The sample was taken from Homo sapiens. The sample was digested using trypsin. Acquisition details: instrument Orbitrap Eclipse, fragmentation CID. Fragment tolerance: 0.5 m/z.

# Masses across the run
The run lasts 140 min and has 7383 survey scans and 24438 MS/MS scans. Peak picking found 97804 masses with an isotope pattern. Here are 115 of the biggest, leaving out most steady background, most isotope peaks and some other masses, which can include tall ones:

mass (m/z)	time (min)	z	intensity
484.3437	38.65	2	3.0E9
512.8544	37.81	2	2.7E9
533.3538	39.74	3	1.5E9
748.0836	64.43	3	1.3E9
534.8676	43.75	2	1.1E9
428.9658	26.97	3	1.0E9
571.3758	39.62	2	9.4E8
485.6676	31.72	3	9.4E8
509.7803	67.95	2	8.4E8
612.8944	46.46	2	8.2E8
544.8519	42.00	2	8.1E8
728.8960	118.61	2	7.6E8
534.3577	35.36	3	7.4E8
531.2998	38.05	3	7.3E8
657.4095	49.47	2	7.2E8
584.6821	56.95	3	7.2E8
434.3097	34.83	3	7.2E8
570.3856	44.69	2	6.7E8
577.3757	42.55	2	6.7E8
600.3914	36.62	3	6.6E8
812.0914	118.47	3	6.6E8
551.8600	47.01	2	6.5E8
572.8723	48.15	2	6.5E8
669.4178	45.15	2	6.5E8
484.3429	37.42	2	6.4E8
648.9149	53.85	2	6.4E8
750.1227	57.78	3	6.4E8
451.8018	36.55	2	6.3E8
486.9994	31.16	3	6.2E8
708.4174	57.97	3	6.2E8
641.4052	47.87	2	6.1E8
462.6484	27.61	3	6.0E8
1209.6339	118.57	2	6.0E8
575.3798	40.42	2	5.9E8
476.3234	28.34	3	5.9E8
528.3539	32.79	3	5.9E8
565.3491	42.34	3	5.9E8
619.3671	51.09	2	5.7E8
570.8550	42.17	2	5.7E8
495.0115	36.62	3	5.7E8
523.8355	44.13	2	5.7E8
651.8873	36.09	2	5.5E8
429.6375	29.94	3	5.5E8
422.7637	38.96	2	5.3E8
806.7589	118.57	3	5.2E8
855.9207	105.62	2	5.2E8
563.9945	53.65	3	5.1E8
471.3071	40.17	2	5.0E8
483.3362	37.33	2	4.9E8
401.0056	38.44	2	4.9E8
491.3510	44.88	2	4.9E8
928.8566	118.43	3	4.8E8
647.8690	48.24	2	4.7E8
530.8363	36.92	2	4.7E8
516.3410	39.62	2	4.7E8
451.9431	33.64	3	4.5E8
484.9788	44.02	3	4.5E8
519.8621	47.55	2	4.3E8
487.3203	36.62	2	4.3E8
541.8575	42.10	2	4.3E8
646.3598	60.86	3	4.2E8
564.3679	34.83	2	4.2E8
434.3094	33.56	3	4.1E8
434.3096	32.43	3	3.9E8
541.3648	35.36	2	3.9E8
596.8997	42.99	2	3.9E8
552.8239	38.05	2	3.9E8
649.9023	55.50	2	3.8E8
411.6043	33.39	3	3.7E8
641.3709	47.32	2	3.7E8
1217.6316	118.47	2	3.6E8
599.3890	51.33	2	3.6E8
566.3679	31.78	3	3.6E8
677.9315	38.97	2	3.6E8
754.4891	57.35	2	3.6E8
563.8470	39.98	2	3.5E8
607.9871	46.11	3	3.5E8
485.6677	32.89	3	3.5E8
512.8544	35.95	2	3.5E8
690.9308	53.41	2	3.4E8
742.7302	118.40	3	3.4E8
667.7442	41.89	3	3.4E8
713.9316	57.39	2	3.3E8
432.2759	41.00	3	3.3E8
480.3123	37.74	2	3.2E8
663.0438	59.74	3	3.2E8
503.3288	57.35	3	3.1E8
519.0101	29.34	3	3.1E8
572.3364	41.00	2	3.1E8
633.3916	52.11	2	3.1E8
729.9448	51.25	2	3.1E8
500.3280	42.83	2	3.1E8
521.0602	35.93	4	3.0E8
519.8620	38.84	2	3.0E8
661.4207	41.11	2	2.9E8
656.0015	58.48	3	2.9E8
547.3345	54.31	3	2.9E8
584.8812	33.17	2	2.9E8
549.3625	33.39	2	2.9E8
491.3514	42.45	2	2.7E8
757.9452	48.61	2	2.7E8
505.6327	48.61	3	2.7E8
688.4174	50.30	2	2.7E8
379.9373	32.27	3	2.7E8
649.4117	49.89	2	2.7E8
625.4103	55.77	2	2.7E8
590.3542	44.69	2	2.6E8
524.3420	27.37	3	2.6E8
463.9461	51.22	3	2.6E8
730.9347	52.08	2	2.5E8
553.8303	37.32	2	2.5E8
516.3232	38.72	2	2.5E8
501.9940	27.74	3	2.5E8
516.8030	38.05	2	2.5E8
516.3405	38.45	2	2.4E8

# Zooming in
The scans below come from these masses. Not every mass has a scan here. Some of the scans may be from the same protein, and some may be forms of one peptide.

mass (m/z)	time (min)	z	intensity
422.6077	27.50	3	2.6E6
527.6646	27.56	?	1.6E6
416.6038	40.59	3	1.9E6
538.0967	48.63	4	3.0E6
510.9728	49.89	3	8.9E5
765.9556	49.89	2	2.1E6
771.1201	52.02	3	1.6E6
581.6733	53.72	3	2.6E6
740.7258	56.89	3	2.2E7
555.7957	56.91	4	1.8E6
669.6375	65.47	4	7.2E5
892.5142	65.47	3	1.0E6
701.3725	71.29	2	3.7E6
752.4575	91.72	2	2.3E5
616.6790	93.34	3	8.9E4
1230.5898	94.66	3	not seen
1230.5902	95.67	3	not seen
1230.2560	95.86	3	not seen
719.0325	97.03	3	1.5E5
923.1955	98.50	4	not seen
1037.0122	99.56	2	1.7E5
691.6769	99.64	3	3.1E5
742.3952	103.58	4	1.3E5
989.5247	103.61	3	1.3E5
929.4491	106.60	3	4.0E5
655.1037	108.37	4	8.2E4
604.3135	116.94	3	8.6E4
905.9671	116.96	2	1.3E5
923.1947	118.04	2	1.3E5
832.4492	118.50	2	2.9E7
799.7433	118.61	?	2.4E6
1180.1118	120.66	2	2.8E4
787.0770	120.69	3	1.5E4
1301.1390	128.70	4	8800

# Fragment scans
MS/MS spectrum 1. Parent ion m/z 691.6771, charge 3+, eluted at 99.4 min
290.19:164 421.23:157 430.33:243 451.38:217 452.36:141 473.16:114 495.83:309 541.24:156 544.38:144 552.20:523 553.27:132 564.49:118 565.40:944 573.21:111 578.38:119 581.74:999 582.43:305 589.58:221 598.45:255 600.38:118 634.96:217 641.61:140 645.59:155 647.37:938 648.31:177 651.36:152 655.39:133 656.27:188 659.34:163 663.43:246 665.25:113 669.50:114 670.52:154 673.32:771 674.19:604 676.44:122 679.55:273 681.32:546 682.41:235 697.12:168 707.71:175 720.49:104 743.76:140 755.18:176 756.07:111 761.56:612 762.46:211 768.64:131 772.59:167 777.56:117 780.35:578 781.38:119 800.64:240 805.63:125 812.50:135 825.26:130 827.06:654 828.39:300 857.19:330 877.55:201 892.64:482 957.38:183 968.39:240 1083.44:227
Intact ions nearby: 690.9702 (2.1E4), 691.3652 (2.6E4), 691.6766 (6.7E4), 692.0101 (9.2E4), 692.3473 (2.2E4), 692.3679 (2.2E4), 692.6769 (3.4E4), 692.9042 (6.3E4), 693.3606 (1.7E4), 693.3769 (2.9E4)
Assignment: (+304.21)-FIPGSALN(+0.98)GMVEMMDR (prob. 98%)
From: Isoleucine--tRNA ligase, mitochondrial (IARS2, Q9NSE4)
Identified fragments: y2 (290.19), y3 (421.23), y4 (552.20), y5 (681.32), y6 (780.35), y8 (968.39), y9 (1083.44), y14^2 (755.18), b2 (565.40), b6 (877.55), b9^2 (581.74), b10^2 (647.37), b11^2 (697.12), b12^2 (761.56), b13^2 (827.06), b14^2 (892.64), y4 isotope (553.27), y5 isotope (682.41), y6 isotope (781.38)

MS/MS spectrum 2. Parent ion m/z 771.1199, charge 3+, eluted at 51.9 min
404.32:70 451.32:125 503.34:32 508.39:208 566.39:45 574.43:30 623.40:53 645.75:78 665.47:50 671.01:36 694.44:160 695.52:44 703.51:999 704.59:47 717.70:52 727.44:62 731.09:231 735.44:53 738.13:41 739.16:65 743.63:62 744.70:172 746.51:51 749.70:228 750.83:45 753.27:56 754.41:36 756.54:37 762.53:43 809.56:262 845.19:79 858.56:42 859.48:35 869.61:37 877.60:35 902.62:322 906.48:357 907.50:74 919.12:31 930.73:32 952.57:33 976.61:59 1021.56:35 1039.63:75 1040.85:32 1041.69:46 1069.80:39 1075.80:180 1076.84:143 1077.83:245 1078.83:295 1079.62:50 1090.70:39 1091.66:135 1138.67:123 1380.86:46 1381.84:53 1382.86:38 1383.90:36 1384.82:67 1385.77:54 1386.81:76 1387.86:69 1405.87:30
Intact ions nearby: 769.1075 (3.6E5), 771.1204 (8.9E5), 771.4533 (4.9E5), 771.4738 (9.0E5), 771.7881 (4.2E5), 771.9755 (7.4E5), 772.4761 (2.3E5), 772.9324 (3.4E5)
Assignment: (+304.21)-GIVNAVK(+304.21)DPDAN(+0.98)GK(+304.21) (prob. 99%)
From: NADH dehydrogenase [ubiquinone] 1 alpha subcomplex subunit 9, mitochondrial (NDUFA9, Q16795)
Identified fragments: y1 (451.32), y2 (508.39), y3 (623.40), y4 (694.44), y6 (906.48), y7 (1021.56), y8^2 (727.44), y11^2 (869.61), y12^2 (919.12), b3 (574.43), b6 (858.56), b8 (1405.87), b8^2 (703.51), b11^2 (845.19), b12^2 (902.62), y5 or b10^2 (809.56), y4 isotope (695.52), y6 isotope (907.50)

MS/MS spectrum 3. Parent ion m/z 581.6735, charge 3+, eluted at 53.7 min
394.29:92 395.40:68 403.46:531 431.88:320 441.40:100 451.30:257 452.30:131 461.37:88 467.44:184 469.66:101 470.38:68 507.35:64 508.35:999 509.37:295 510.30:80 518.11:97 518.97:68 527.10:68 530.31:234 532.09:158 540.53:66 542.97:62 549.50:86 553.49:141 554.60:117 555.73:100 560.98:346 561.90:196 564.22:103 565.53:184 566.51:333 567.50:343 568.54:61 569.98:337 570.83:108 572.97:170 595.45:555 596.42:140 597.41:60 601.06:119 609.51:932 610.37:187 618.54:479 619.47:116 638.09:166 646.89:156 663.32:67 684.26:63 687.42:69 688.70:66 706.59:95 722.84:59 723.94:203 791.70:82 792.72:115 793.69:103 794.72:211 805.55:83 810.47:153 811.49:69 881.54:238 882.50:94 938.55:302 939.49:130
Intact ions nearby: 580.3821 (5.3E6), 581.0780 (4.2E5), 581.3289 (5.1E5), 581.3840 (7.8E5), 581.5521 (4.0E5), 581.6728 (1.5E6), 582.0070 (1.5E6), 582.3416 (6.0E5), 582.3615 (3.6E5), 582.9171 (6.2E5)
Assignment: (+304.21)-FGGSR(+0.98)AGPLSGK(+304.21) (prob. 90%)
From: Probable ATP-dependent RNA helicase DDX5 (DDX5, P17844)
Identified fragments: y1 (451.30), y2 (508.35), y3 (595.45), y5 (805.55), y5^2 (403.46), y6^2 (431.88), y7^2 (467.44), b5 (810.47), b6 (881.54), b6^2 (441.40), b7 (938.55), b10^2 (618.54), y3 isotope (596.42), b5 isotope (811.49), b6 isotope (882.50), b7 isotope (939.49)

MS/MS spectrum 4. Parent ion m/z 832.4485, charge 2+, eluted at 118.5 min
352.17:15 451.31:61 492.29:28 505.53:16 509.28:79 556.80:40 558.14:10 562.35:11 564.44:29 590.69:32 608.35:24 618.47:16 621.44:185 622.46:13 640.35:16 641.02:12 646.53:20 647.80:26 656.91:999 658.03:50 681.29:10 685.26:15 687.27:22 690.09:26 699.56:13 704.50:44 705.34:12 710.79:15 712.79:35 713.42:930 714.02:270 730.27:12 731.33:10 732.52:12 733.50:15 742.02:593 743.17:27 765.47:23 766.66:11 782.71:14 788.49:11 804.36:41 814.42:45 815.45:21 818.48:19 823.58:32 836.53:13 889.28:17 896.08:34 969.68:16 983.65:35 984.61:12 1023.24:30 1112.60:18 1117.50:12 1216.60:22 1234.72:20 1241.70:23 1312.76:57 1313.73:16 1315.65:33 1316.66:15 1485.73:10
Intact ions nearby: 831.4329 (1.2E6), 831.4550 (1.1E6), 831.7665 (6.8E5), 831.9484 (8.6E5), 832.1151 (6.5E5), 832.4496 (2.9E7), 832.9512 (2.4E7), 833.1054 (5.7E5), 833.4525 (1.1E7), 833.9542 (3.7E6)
Assignment: (+304.21)-TVLFAFEEAIGY (prob. 90%)
From: Phosphopentomutase (PGM2, Q96G03)
Identified fragments: b4 (765.47), b6 (983.65), b8 (1241.70), b9 (1312.76), p-18^2 (823.58), b4 isotope (766.66), b6 isotope (984.61), b9 isotope (1313.73)

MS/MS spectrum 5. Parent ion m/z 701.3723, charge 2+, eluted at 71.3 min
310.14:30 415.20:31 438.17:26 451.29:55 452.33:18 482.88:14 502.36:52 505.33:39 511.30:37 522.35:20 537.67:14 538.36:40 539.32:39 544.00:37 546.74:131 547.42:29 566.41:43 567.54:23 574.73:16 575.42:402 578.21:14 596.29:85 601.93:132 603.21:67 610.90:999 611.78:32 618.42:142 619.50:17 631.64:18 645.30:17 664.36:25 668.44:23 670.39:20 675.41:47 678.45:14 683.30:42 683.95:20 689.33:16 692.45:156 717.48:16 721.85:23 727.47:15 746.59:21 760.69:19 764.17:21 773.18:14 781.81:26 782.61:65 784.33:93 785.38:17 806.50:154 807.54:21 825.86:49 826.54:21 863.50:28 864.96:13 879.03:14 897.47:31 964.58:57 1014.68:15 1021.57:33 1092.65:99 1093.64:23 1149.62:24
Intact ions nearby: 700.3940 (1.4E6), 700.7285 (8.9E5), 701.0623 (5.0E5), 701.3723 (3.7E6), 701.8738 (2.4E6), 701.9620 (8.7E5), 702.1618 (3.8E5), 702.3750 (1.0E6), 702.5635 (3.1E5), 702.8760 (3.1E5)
Assignment: (+304.21)-SIIGMGTGAGAY (prob. 99%)
From: Protein NDRG1 (NDRG1, Q92597)
Identified fragments: y3 (310.14), y5 (438.17), y7 (596.29), y9 (784.33), y10 (897.47), b2 (505.33), b3 (618.42), b4 (675.41), b5 (806.50), b6 (863.50), b7 (964.58), b8 (1021.57), b9 (1092.65), b10 (1149.62), p-18^2 (692.45), b3 isotope (619.50), y9 isotope (785.38), b5 isotope (807.54), b9 isotope (1093.64)

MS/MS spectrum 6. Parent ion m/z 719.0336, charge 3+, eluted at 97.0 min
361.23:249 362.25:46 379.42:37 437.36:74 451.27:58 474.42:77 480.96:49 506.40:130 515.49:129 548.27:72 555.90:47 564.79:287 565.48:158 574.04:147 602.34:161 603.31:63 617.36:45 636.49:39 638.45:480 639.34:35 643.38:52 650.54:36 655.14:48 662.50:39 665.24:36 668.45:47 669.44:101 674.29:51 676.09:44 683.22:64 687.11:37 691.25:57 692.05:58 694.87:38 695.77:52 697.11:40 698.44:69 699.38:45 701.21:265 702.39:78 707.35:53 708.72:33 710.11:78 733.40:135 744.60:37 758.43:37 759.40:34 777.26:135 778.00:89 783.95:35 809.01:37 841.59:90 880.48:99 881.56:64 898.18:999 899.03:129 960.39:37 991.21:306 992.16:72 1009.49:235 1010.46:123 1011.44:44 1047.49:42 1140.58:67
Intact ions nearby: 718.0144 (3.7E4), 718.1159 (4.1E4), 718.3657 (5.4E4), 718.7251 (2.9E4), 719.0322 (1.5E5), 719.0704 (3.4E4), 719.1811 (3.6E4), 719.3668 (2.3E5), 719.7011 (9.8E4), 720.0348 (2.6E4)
Assignment: (+304.21)-ENPLDSSVEFMQIWR (prob. 99%)
From: Secretagogin (SCGN, O76038)
Identified fragments: y2 (361.23), y3 (474.42), y4 (602.34), y5 (733.40), y6 (880.48), y7 (1009.49), b2 (548.27), b4 (758.43), b7 (1047.49), b8^2 (574.04), b9^2 (638.45), b11^2 (777.26), b12^2 (841.59), b13^2 (898.18), b14^2 (991.21), b7-18^2 (515.49), b8-18^2 (564.79), a3 (617.36), y2 isotope (362.25), y4 isotope (603.31), y6 isotope (881.56), y7 isotope (1010.46)

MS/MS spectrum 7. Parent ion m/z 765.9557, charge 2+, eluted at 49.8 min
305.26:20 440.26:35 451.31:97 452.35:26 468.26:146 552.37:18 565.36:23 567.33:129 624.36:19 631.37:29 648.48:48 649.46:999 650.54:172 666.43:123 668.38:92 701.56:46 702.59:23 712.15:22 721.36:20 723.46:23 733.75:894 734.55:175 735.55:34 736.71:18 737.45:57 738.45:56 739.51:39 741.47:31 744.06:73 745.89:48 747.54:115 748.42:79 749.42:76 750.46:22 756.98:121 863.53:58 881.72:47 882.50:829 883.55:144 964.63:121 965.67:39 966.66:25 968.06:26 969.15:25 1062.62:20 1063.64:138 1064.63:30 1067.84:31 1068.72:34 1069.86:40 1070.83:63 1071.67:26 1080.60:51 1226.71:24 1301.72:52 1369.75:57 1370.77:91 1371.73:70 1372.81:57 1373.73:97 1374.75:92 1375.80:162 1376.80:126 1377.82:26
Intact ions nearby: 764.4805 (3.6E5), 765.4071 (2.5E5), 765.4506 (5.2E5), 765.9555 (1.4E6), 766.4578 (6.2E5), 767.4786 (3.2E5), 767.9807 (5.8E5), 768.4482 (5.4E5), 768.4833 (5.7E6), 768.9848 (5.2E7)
Assignment: (+304.21)-YVTVDPTK(+304.21) (prob. 99%)
From: Cone cGMP-specific 3',5'-cyclic phosphodiesterase subunit alpha' (PDE6C, P51160)
Identified fragments: y1 (451.31), y2 (552.37), y3 (649.46), y5 (863.53), y6 (964.63), y7 (1063.64), b1 (468.26), b2 (567.33), b3 (668.38), b5 (882.50), b7 (1080.60), y3-18 (631.37), b7-18 (1062.62), a1 (440.26), p-18^2 (756.98), y1 isotope (452.35), y3 isotope (650.54), b5 isotope (883.55), y6 isotope (965.67), y7 isotope (1064.63)

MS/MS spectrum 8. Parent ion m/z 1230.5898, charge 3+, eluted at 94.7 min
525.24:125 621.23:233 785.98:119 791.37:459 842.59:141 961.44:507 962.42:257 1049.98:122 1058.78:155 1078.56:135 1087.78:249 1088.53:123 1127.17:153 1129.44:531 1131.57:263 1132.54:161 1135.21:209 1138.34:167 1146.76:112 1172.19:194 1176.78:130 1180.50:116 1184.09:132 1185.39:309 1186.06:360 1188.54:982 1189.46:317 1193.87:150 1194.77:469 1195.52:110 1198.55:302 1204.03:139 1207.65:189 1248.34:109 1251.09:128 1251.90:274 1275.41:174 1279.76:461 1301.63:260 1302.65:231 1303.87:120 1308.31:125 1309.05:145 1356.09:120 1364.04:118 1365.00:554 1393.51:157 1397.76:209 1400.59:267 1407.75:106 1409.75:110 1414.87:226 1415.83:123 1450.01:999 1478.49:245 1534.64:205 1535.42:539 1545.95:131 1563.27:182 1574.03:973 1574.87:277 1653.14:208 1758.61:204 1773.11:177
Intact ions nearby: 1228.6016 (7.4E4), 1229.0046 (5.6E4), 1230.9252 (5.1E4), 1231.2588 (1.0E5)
Assignment: (+304.21)-GHTELDTAFMYSDGQSETILGGLGLGLGGGDC(+57.02)R at M+1 (prob. 85%)
From: Aflatoxin B1 aldehyde reductase member 2 (AKR7A2, O43488)
Identified fragments: y6 (621.23), y8 (791.37), y10 (961.44), y12 (1131.57), y13 (1188.54), y14 (1301.63), y15 (1414.87), b5 (842.59), b10 (1407.75), b11^2 (785.98), b17^2 (1087.78), b18^2 (1138.34), b19^2 (1194.77), b20^2 (1251.09), b21^2 (1279.76), b22^2 (1308.31), b23^2 (1365.00), b24^2 (1393.51), b25^2 (1450.01), b26^2 (1478.49), b27^2 (1534.64), b28^2 (1563.27), y15-17 (1397.76), b17-18^2 (1078.56), y10 isotope (962.42), y12 isotope (1132.54), y13 isotope (1189.46), y14 isotope (1302.65), y15 isotope (1415.83)

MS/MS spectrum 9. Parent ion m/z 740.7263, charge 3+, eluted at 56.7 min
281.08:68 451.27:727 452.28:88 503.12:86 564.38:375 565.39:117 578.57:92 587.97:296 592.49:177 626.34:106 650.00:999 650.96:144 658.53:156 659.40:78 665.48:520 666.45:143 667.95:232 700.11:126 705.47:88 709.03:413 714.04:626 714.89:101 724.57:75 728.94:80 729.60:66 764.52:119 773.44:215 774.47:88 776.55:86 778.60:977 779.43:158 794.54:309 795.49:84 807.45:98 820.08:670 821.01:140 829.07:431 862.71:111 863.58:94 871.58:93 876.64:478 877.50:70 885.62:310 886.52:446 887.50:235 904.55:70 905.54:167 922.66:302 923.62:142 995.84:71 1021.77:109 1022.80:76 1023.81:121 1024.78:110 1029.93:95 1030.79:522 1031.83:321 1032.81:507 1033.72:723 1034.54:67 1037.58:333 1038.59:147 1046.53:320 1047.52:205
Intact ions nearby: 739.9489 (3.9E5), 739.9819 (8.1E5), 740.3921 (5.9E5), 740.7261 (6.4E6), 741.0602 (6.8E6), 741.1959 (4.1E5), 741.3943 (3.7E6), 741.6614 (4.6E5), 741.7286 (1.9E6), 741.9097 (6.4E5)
Assignment: (+304.21)-ASYFIC(+57.02)HDQETIK(+304.21) (prob. 99%)
From: Phosphopentomutase (PGM2, Q96G03)
Identified fragments: y1 (451.27), y2 (564.38), y3 (665.48), y4 (794.54), y5 (922.66), y6 (1037.58), y7^2 (587.97), y8^2 (667.95), y9^2 (724.57), b3 (626.34), b4 (773.44), b5 (886.52), b6 (1046.53), b7^2 (592.49), b8^2 (650.00), b9^2 (714.04), b10^2 (778.60), b11^2 (829.07), b12^2 (885.62), y4-18 (776.55), y5-18 (904.55), y5-17 (905.54), b11-18^2 (820.08), b12-18^2 (876.64), y1 isotope (452.28), y2 isotope (565.39), y3 isotope (666.45), b4 isotope (774.47), y4 isotope (795.49), b5 isotope (887.50), y5 isotope (923.62), y6 isotope (1038.59), b6 isotope (1047.52)

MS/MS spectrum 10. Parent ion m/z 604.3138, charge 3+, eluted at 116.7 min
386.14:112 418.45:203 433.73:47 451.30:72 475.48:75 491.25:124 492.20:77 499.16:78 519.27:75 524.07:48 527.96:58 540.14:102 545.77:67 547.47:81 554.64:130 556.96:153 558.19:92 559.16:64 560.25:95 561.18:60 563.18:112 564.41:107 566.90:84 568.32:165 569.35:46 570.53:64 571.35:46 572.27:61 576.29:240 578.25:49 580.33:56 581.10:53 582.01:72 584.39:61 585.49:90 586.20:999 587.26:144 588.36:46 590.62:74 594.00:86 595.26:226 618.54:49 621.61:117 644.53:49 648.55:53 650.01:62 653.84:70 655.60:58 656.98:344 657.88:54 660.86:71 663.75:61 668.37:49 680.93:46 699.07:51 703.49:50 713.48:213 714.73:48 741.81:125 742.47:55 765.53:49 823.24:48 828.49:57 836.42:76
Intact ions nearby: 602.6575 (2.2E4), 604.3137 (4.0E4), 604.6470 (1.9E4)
Assignment: (+304.21)-TVLFAFEEAIGYM(+15.99) (prob. 90%)
From: Phosphopentomutase (PGM2, Q96G03)
Identified fragments: y3 (386.14), y4 (499.16), y7 (828.49), b3 (618.54), b4 (765.53), b5 (836.42), b7^2 (556.96), b8^2 (621.61), b9^2 (656.98), b10^2 (713.48), b11^2 (741.81)

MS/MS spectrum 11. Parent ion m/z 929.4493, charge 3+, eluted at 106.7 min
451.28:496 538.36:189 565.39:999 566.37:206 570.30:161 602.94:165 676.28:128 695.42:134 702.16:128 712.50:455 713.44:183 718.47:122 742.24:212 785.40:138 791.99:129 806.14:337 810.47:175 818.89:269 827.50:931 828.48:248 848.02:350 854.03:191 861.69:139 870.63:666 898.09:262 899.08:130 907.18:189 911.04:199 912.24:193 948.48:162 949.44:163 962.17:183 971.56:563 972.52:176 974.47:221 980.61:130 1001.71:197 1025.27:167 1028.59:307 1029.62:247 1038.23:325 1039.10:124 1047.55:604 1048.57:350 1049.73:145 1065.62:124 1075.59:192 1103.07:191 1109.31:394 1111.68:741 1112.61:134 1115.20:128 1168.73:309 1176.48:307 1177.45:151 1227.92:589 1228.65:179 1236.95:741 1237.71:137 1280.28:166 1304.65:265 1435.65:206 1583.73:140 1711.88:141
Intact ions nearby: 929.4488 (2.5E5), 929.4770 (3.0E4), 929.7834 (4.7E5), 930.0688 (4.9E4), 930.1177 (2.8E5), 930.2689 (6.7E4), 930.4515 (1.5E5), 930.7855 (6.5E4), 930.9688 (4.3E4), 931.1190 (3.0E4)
Assignment: NLSPSASQYVEQMFETFDFNK(+304.21) (prob. 99%)
From: Guanylyl cyclase-activating protein 1 (GUCA1A, P43080)
Identified fragments: y1 (451.28), y2 (565.39), y3 (712.50), y4 (827.50), y5 (974.47), y6 (1075.59), y6^2 (538.36), y7^2 (602.94), y8^2 (676.28), y10^2 (806.14), y11^2 (870.63), y13^2 (1001.71), y14^2 (1065.62), y15^2 (1109.31), y18^2 (1236.95), y19^2 (1280.28), b6 (570.30), b8 (785.40), b9 (948.48), b10 (1047.55), b11 (1176.48), b12 (1304.65), b13 (1435.65), b13^2 (718.47), b14^2 (791.99), b15 (1711.88), b16^2 (907.18), b17^2 (980.61), b18^2 (1038.23), b19^2 (1111.68), b20^2 (1168.73), y3-17 (695.42), y4-17 (810.47), y12-18^2 (911.04), b16-18^2 (898.09), b17-18^2 (971.56), y2 isotope (566.37), y3 isotope (713.44), y4 isotope (828.48), b10 isotope (1048.57), b11 isotope (1177.45)

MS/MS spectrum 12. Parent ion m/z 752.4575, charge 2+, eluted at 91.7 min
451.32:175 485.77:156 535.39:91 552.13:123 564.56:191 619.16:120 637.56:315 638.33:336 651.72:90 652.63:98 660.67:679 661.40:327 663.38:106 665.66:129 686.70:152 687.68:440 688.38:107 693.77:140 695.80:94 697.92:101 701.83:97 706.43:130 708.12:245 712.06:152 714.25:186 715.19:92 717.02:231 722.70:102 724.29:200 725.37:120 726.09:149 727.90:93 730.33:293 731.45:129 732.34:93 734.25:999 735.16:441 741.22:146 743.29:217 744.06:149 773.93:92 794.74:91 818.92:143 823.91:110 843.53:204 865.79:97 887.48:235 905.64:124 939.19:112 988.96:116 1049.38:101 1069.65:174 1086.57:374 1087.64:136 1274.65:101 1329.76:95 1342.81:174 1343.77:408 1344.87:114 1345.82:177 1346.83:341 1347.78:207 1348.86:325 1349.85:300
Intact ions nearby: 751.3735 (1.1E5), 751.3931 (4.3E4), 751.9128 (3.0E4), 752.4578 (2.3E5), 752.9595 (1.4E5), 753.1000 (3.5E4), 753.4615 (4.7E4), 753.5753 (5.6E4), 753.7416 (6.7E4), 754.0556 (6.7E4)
Assignment: (+304.21)-INEIITVLER (prob. 99%)
From: Nesprin-1 (SYNE1, Q8NF91)
Identified fragments: y6 (730.33), y7 (843.53), y9 (1086.57), b3 (661.40), b5 (887.48), b9 (1329.76), b7-18 (1069.65), p-18^2 (743.29), y6 isotope (731.45)

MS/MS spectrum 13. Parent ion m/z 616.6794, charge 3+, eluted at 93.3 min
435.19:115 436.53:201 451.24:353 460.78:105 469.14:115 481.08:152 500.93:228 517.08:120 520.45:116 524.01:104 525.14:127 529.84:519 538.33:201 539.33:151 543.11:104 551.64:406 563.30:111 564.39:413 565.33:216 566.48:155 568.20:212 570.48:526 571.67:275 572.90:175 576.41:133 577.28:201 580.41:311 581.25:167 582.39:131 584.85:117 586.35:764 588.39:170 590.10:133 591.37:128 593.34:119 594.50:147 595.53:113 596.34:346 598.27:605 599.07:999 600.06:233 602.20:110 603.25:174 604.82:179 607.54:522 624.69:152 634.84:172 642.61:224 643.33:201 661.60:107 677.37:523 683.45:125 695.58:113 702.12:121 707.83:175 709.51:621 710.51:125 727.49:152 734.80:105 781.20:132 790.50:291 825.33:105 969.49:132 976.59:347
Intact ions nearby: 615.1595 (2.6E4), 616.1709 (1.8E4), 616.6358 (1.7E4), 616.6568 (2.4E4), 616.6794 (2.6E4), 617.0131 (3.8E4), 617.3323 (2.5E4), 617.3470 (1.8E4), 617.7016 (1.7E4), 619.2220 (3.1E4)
Assignment: (+304.21)-GAYIYN(+0.98)ALIEFIR (prob. 95%)
From: Threonine--tRNA ligase 1, cytoplasmic (TARS1, P26639)
Identified fragments: y4 (564.39), y5 (677.37), y6 (790.50), y8 (976.59), y9^2 (570.48), b3 (596.34), b4 (709.51), b7^2 (529.84), b8^2 (586.35), b11^2 (781.20), b4 isotope (710.51)

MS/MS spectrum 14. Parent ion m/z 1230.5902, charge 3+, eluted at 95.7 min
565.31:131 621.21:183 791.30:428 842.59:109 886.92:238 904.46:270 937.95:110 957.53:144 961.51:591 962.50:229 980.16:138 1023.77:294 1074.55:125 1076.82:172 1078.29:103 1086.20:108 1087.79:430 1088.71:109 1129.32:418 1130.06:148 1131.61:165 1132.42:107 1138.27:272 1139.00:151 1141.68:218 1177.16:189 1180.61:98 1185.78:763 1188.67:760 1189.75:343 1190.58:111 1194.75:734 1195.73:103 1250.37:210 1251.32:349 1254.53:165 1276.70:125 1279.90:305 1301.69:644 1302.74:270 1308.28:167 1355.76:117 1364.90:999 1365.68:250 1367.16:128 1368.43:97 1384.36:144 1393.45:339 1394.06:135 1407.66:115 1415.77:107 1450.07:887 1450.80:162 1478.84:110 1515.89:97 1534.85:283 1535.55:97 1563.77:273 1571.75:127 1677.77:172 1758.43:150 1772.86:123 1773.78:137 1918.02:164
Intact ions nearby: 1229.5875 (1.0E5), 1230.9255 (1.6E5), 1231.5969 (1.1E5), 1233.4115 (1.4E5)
Assignment: (+304.21)-GHTELDTAFMYSDGQSETILGGLGLGLGGGDC(+57.02)R at M+1 (prob. 75%); alternatively (+304.21)-GHTELDTAFMYSDGQ(+0.98)SETILGGLGLGLGGGDC(+57.02)R (prob. 10%)
Either deamidation, or the instrument picked a heavier isotope.
From: Aflatoxin B1 aldehyde reductase member 2 (AKR7A2, O43488)
Identified fragments, taking the likeliest candidate: y6 (621.21), y8 (791.30), y9 (904.46), y10 (961.51), y11 (1074.55), y12 (1131.61), y13 (1188.67), y14 (1301.69), y16 (1515.89), y23^2 (1141.68), b5 (842.59), b6 (957.53), b8^2 (565.31), b9 (1276.70), b10 (1407.66), b13 (1772.86), b13^2 (886.92), b17^2 (1087.79), b18^2 (1138.27), b19^2 (1194.75), b20^2 (1251.32), b21^2 (1279.90), b22^2 (1308.28), b23^2 (1364.90), b24^2 (1393.45), b25^2 (1450.07), b27^2 (1534.85), b28^2 (1563.77), b31^2 (1677.77), b18-18^2 (1129.32), b19-18^2 (1185.78), b23-18^2 (1355.76), b24-18^2 (1384.36), y10 isotope (962.50), y12 isotope (1132.42), y13 isotope (1189.75), y14 isotope (1302.74), b13 isotope (1773.78)

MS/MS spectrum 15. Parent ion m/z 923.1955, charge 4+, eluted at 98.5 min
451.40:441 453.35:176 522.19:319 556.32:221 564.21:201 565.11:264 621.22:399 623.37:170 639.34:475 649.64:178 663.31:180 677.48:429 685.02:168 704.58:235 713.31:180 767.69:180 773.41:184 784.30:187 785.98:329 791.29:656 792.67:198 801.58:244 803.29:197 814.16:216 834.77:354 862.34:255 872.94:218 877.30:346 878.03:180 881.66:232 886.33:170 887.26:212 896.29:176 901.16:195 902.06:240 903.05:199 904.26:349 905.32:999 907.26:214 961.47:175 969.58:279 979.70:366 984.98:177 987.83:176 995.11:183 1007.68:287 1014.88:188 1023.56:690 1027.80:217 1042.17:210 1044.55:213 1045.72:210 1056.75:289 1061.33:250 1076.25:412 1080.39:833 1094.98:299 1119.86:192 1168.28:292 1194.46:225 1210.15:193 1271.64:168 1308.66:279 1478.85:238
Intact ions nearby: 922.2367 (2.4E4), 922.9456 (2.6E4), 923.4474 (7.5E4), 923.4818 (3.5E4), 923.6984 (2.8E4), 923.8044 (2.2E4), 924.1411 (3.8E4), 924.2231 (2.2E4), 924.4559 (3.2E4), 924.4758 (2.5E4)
Assignment: (+304.21)-GHTELDTAFMYSDGQSETILGGLGLGLGGGDC(+57.02)R at M+1 (prob. 90%)
From: Aflatoxin B1 aldehyde reductase member 2 (AKR7A2, O43488)
Identified fragments: y5 (564.21), y6 (621.22), y8 (791.29), y9 (904.26), y10 (961.47), b10^2 (704.58), b11^2 (785.98), b15^2 (979.70), b19^2 (1194.46)

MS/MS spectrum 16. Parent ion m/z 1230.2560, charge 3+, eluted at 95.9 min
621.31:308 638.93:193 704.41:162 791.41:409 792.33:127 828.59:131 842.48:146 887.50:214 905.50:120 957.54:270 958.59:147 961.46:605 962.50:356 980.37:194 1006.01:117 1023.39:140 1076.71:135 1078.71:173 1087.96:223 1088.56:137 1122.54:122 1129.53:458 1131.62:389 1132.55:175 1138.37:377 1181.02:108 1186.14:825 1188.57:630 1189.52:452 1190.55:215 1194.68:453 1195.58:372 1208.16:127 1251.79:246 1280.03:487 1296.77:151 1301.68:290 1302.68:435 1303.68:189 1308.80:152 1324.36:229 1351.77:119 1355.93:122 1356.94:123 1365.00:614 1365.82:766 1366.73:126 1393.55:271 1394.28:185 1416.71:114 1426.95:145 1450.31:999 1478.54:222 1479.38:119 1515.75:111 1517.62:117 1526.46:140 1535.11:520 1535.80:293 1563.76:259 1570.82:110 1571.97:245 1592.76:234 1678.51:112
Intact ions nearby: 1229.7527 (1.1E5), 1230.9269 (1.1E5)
Assignment: (+304.21)-GHTELDTAFMYSDGQSETILGGLGLGLGGGDC(+57.02)R (prob. 99%)
From: Aflatoxin B1 aldehyde reductase member 2 (AKR7A2, O43488)
Identified fragments: y6 (621.31), y8 (791.41), y10 (961.46), y12 (1131.62), y13 (1188.57), y14 (1301.68), y16 (1515.75), b5 (842.48), b6 (957.54), b8 (1129.53), b9^2 (638.93), b10^2 (704.41), b11 (1570.82), b18^2 (1138.37), b19^2 (1194.68), b21^2 (1280.03), b23^2 (1365.00), b26^2 (1478.54), b27^2 (1535.11), b28^2 (1563.76), b17-18^2 (1078.71), b23-18^2 (1355.93), y8 isotope (792.33), b6 isotope (958.59), y10 isotope (962.50), y12 isotope (1132.55), y13 isotope (1189.52)

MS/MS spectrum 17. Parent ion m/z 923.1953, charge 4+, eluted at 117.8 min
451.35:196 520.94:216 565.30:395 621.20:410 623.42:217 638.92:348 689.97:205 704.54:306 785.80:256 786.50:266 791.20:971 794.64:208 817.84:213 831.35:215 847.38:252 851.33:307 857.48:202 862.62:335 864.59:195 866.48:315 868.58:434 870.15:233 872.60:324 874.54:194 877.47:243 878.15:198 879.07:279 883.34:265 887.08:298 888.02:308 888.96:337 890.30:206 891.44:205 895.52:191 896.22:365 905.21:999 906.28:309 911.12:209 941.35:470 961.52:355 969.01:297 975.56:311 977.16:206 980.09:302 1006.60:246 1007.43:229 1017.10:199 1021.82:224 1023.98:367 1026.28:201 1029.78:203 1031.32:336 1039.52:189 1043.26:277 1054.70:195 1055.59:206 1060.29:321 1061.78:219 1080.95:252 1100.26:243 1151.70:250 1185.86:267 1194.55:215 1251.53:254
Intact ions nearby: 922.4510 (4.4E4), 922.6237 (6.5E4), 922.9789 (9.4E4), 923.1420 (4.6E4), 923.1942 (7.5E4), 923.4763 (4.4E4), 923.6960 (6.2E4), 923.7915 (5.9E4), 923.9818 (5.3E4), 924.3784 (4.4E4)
Assignment: (+304.21)-GHTELDTAFMYSDGQSETILGGLGLGLGGGDC(+57.02)R at M+1 (prob. 90%)
From: Aflatoxin B1 aldehyde reductase member 2 (AKR7A2, O43488)
Identified fragments: y6 (621.20), y8 (791.20), y10 (961.52), y18^2 (866.48), y22^2 (1060.29), b8^2 (565.30), b9^2 (638.92), b10^2 (704.54), b11^2 (785.80), b13^2 (887.08), b19^2 (1194.55), b20^2 (1251.53)

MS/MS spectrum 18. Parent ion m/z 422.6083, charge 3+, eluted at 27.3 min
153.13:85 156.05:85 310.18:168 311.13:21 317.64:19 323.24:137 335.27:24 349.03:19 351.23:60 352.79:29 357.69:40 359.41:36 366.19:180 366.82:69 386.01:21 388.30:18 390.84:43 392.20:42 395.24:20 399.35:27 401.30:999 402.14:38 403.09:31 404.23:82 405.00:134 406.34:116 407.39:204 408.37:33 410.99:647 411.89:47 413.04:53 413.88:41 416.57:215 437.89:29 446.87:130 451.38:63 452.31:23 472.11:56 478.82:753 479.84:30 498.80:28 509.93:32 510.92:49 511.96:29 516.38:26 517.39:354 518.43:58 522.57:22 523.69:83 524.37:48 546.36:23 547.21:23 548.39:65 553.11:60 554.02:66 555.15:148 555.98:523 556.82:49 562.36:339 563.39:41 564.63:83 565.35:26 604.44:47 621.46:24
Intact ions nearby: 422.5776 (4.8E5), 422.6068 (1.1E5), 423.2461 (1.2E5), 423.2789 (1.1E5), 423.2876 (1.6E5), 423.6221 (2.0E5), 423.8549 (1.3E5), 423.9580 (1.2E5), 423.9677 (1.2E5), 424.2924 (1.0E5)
Assignment: (+304.21)-SGVPGLK(+304.21) (prob. 85%)
From: Stalled ribosome sensor GCN1 (GCN1, Q92616) (or a close relative)
Identified fragments: y1 (451.38), y2 (564.63), y3 (621.46), b1 (392.20), b3 (548.39), b4^2 (323.24), y1 isotope (452.31)

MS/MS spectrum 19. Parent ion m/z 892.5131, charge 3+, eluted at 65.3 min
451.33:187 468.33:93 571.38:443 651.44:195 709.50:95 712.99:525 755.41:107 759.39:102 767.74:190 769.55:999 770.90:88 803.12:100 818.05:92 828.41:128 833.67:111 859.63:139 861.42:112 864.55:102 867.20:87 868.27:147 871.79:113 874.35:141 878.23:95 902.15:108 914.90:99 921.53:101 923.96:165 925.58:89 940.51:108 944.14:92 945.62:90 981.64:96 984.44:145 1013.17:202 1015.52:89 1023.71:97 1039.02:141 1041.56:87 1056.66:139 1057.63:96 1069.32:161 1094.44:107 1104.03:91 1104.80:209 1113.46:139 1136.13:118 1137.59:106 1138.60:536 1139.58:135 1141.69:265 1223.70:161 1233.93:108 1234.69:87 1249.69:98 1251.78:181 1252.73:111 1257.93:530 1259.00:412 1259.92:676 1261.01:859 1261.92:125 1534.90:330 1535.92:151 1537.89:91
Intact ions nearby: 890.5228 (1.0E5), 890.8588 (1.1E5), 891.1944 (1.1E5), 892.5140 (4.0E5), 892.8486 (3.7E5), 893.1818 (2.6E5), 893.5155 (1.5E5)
Assignment: (+304.21)-YAGLK(+304.21)PGELPTC(+57.02)ESLK(+304.21) (prob. 99%)
From: Phosphoglycerate mutase 2 (PGAM2, P15259)
Identified fragments: y1 (451.33), y3 (651.44), y5 (940.51), y6 (1041.56), y7 (1138.60), y8 (1251.78), y11 (1534.90), y14^2 (1069.32), y15^2 (1104.80), b1 (468.33), b4 (709.50), b5 (1141.69), b5^2 (571.38), b8^2 (712.99), b9 (1537.89), b9^2 (769.55), b10^2 (818.05), b13^2 (1013.17), b14^2 (1056.66), b15^2 (1113.46), b11-18^2 (859.63), y7 isotope (1139.58), y8 isotope (1252.73), y11 isotope (1535.92)

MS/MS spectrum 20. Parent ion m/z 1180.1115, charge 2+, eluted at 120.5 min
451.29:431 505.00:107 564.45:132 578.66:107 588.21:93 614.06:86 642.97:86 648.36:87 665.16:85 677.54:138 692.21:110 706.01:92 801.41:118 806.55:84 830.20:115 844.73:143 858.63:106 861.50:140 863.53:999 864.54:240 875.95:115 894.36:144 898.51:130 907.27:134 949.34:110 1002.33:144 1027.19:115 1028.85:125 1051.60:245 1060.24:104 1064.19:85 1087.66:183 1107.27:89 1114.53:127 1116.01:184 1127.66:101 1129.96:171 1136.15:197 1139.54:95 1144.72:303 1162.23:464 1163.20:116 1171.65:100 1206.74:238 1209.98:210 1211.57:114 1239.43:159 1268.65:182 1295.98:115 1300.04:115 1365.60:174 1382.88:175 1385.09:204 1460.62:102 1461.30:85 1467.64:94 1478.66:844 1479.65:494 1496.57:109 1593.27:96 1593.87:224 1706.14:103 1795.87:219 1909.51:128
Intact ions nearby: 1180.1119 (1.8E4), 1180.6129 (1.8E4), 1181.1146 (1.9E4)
Assignment: (+304.21)-C(+57.02)LQEESVVQC(+57.02)EELK(+304.21) (prob. 90%)
From: GRIP and coiled-coil domain-containing protein 2 (GCC2, Q8IWJ2)
Identified fragments: y1 (451.29), y2 (564.45), b6 (1051.60), b12 (1795.87)

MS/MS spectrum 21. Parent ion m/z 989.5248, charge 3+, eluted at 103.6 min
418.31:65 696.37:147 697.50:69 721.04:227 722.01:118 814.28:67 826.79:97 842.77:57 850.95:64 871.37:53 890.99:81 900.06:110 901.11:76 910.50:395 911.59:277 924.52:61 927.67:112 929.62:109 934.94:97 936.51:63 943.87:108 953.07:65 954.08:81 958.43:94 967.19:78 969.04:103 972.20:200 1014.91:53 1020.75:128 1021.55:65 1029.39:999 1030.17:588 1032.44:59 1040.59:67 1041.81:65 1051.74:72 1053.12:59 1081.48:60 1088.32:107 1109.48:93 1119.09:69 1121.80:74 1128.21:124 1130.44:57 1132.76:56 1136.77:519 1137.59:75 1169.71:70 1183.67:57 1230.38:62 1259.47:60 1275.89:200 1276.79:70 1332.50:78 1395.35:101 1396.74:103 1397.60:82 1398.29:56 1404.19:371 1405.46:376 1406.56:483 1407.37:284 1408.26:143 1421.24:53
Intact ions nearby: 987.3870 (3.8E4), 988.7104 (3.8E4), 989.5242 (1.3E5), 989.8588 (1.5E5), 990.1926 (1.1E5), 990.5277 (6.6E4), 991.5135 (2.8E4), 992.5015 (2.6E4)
Assignment: (+304.21)-LYDVDGNGC(+57.02)IDRDELLTIIQAIR (prob. 99%)
From: Guanylyl cyclase-activating protein 1 (GUCA1A, P43080)
Identified fragments: y8 (927.67), y9 (1040.59), y10 (1169.71), y12^2 (721.04), y16^2 (943.87), y18^2 (1029.39), b1 (418.31), b3 (696.37), b5 (910.50), b7 (1081.48), b15^2 (1020.75), b22^2 (1396.74), b3 isotope (697.50), b5 isotope (911.59)

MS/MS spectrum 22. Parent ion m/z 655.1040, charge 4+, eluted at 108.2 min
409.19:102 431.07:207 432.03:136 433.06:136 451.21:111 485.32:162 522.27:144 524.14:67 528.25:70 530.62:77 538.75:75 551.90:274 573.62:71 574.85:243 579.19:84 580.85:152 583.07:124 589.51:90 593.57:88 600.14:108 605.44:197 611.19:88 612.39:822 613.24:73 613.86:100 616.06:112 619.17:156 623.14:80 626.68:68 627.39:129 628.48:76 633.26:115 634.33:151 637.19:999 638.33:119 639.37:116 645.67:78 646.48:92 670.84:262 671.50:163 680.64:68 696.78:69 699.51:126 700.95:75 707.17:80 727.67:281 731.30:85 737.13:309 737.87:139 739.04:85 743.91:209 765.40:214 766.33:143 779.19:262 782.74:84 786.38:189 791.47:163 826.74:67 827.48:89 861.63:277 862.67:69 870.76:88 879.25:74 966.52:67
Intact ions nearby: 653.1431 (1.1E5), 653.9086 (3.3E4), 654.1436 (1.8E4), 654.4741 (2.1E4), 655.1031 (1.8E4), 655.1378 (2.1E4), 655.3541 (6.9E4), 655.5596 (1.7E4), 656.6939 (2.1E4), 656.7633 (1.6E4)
Assignment: (+304.21)-QSVHIVENEIQASIDQIFSR (prob. 99%)
From: Golgi SNAP receptor complex member 2 (GOSR2, O14653)
Identified fragments: y3 (409.19), y4 (522.27), y6 (765.40), b3 (619.17), b9^2 (670.84), b11^2 (791.47), y5-17 (633.26)

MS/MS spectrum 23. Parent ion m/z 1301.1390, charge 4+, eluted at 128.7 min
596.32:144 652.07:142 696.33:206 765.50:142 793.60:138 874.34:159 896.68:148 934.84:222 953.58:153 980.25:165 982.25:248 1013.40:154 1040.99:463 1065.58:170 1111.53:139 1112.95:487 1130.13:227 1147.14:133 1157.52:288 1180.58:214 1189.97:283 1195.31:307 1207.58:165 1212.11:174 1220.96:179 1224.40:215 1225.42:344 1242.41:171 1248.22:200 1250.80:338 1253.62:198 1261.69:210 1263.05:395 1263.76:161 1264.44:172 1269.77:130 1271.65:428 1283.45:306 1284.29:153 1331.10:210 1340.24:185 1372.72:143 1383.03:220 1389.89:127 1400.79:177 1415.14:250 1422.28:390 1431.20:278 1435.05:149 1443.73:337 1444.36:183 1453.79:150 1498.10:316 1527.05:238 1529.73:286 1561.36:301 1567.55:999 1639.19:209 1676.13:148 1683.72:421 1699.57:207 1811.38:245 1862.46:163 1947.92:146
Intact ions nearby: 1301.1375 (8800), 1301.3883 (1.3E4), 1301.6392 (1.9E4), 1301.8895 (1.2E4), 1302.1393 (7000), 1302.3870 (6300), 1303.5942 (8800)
Assignment: none found

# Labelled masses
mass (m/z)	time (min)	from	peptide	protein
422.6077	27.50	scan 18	(+304.21)-SGVPGLK(+304.21)	GCN1 (or a close relative)
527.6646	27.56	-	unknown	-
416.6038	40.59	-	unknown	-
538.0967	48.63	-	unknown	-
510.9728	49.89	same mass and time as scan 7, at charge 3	(+304.21)-YVTVDPTK(+304.21)	PDE6C
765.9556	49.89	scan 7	(+304.21)-YVTVDPTK(+304.21)	PDE6C
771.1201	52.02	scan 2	(+304.21)-GIVNAVK(+304.21)DPDAN(+0.98)GK(+304.21)	NDUFA9
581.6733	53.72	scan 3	(+304.21)-FGGSR(+0.98)AGPLSGK(+304.21)	DDX5
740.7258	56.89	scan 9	(+304.21)-ASYFIC(+57.02)HDQETIK(+304.21)	PGM2
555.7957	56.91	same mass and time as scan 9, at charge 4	(+304.21)-ASYFIC(+57.02)HDQETIK(+304.21)	PGM2
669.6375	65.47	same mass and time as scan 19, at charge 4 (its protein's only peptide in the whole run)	(+304.21)-YAGLK(+304.21)PGELPTC(+57.02)ESLK(+304.21)	PGAM2 (rests on one peptide)
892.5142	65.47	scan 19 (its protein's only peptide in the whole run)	(+304.21)-YAGLK(+304.21)PGELPTC(+57.02)ESLK(+304.21)	PGAM2 (rests on one peptide)
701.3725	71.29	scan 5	(+304.21)-SIIGMGTGAGAY	NDRG1
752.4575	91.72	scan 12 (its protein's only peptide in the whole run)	(+304.21)-INEIITVLER	SYNE1 (rests on one peptide)
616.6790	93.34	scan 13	(+304.21)-GAYIYN(+0.98)ALIEFIR	TARS1
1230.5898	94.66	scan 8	(+304.21)-GHTELDTAFMYSDGQSETILGGLGLGLGGGDC(+57.02)R at M+1	AKR7A2
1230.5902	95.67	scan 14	(+304.21)-GHTELDTAFMYSDGQSETILGGLGLGLGGGDC(+57.02)R at M+1 (uncertain)	AKR7A2
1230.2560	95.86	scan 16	(+304.21)-GHTELDTAFMYSDGQSETILGGLGLGLGGGDC(+57.02)R	AKR7A2
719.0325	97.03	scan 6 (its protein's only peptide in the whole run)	(+304.21)-ENPLDSSVEFMQIWR	SCGN (rests on one peptide)
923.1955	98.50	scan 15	(+304.21)-GHTELDTAFMYSDGQSETILGGLGLGLGGGDC(+57.02)R at M+1	AKR7A2
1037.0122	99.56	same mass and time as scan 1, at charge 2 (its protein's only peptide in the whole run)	(+304.21)-FIPGSALN(+0.98)GMVEMMDR	IARS2 (rests on one peptide)
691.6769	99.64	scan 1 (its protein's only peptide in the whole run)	(+304.21)-FIPGSALN(+0.98)GMVEMMDR	IARS2 (rests on one peptide)
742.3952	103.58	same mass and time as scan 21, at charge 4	(+304.21)-LYDVDGNGC(+57.02)IDRDELLTIIQAIR	GUCA1A
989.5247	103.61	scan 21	(+304.21)-LYDVDGNGC(+57.02)IDRDELLTIIQAIR	GUCA1A
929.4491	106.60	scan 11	NLSPSASQYVEQMFETFDFNK(+304.21)	GUCA1A
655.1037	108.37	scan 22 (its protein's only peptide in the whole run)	(+304.21)-QSVHIVENEIQASIDQIFSR	GOSR2 (rests on one peptide)
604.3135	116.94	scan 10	(+304.21)-TVLFAFEEAIGYM(+15.99)	PGM2
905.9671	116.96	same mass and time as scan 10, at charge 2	(+304.21)-TVLFAFEEAIGYM(+15.99)	PGM2
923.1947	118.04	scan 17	(+304.21)-GHTELDTAFMYSDGQSETILGGLGLGLGGGDC(+57.02)R at M+1	AKR7A2
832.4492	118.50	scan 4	(+304.21)-TVLFAFEEAIGY	PGM2
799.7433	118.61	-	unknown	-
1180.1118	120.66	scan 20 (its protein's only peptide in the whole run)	(+304.21)-C(+57.02)LQEESVVQC(+57.02)EELK(+304.21)	GCC2 (rests on one peptide)
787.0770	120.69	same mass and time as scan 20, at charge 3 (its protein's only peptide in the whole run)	(+304.21)-C(+57.02)LQEESVVQC(+57.02)EELK(+304.21)	GCC2 (rests on one peptide)
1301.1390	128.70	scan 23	unknown	-

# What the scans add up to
- Scans 4, 9 and 10: 3 peptides of Phosphopentomutase (PGM2, Q96G03). These scans cover residues 418-430 and 479-491 of its 612 residues.
- Scans 11 and 21: 2 peptides of Guanylyl cyclase-activating protein 1 (GUCA1A, P43080). These scans cover residues 47-67 and 98-120 of its 201 residues.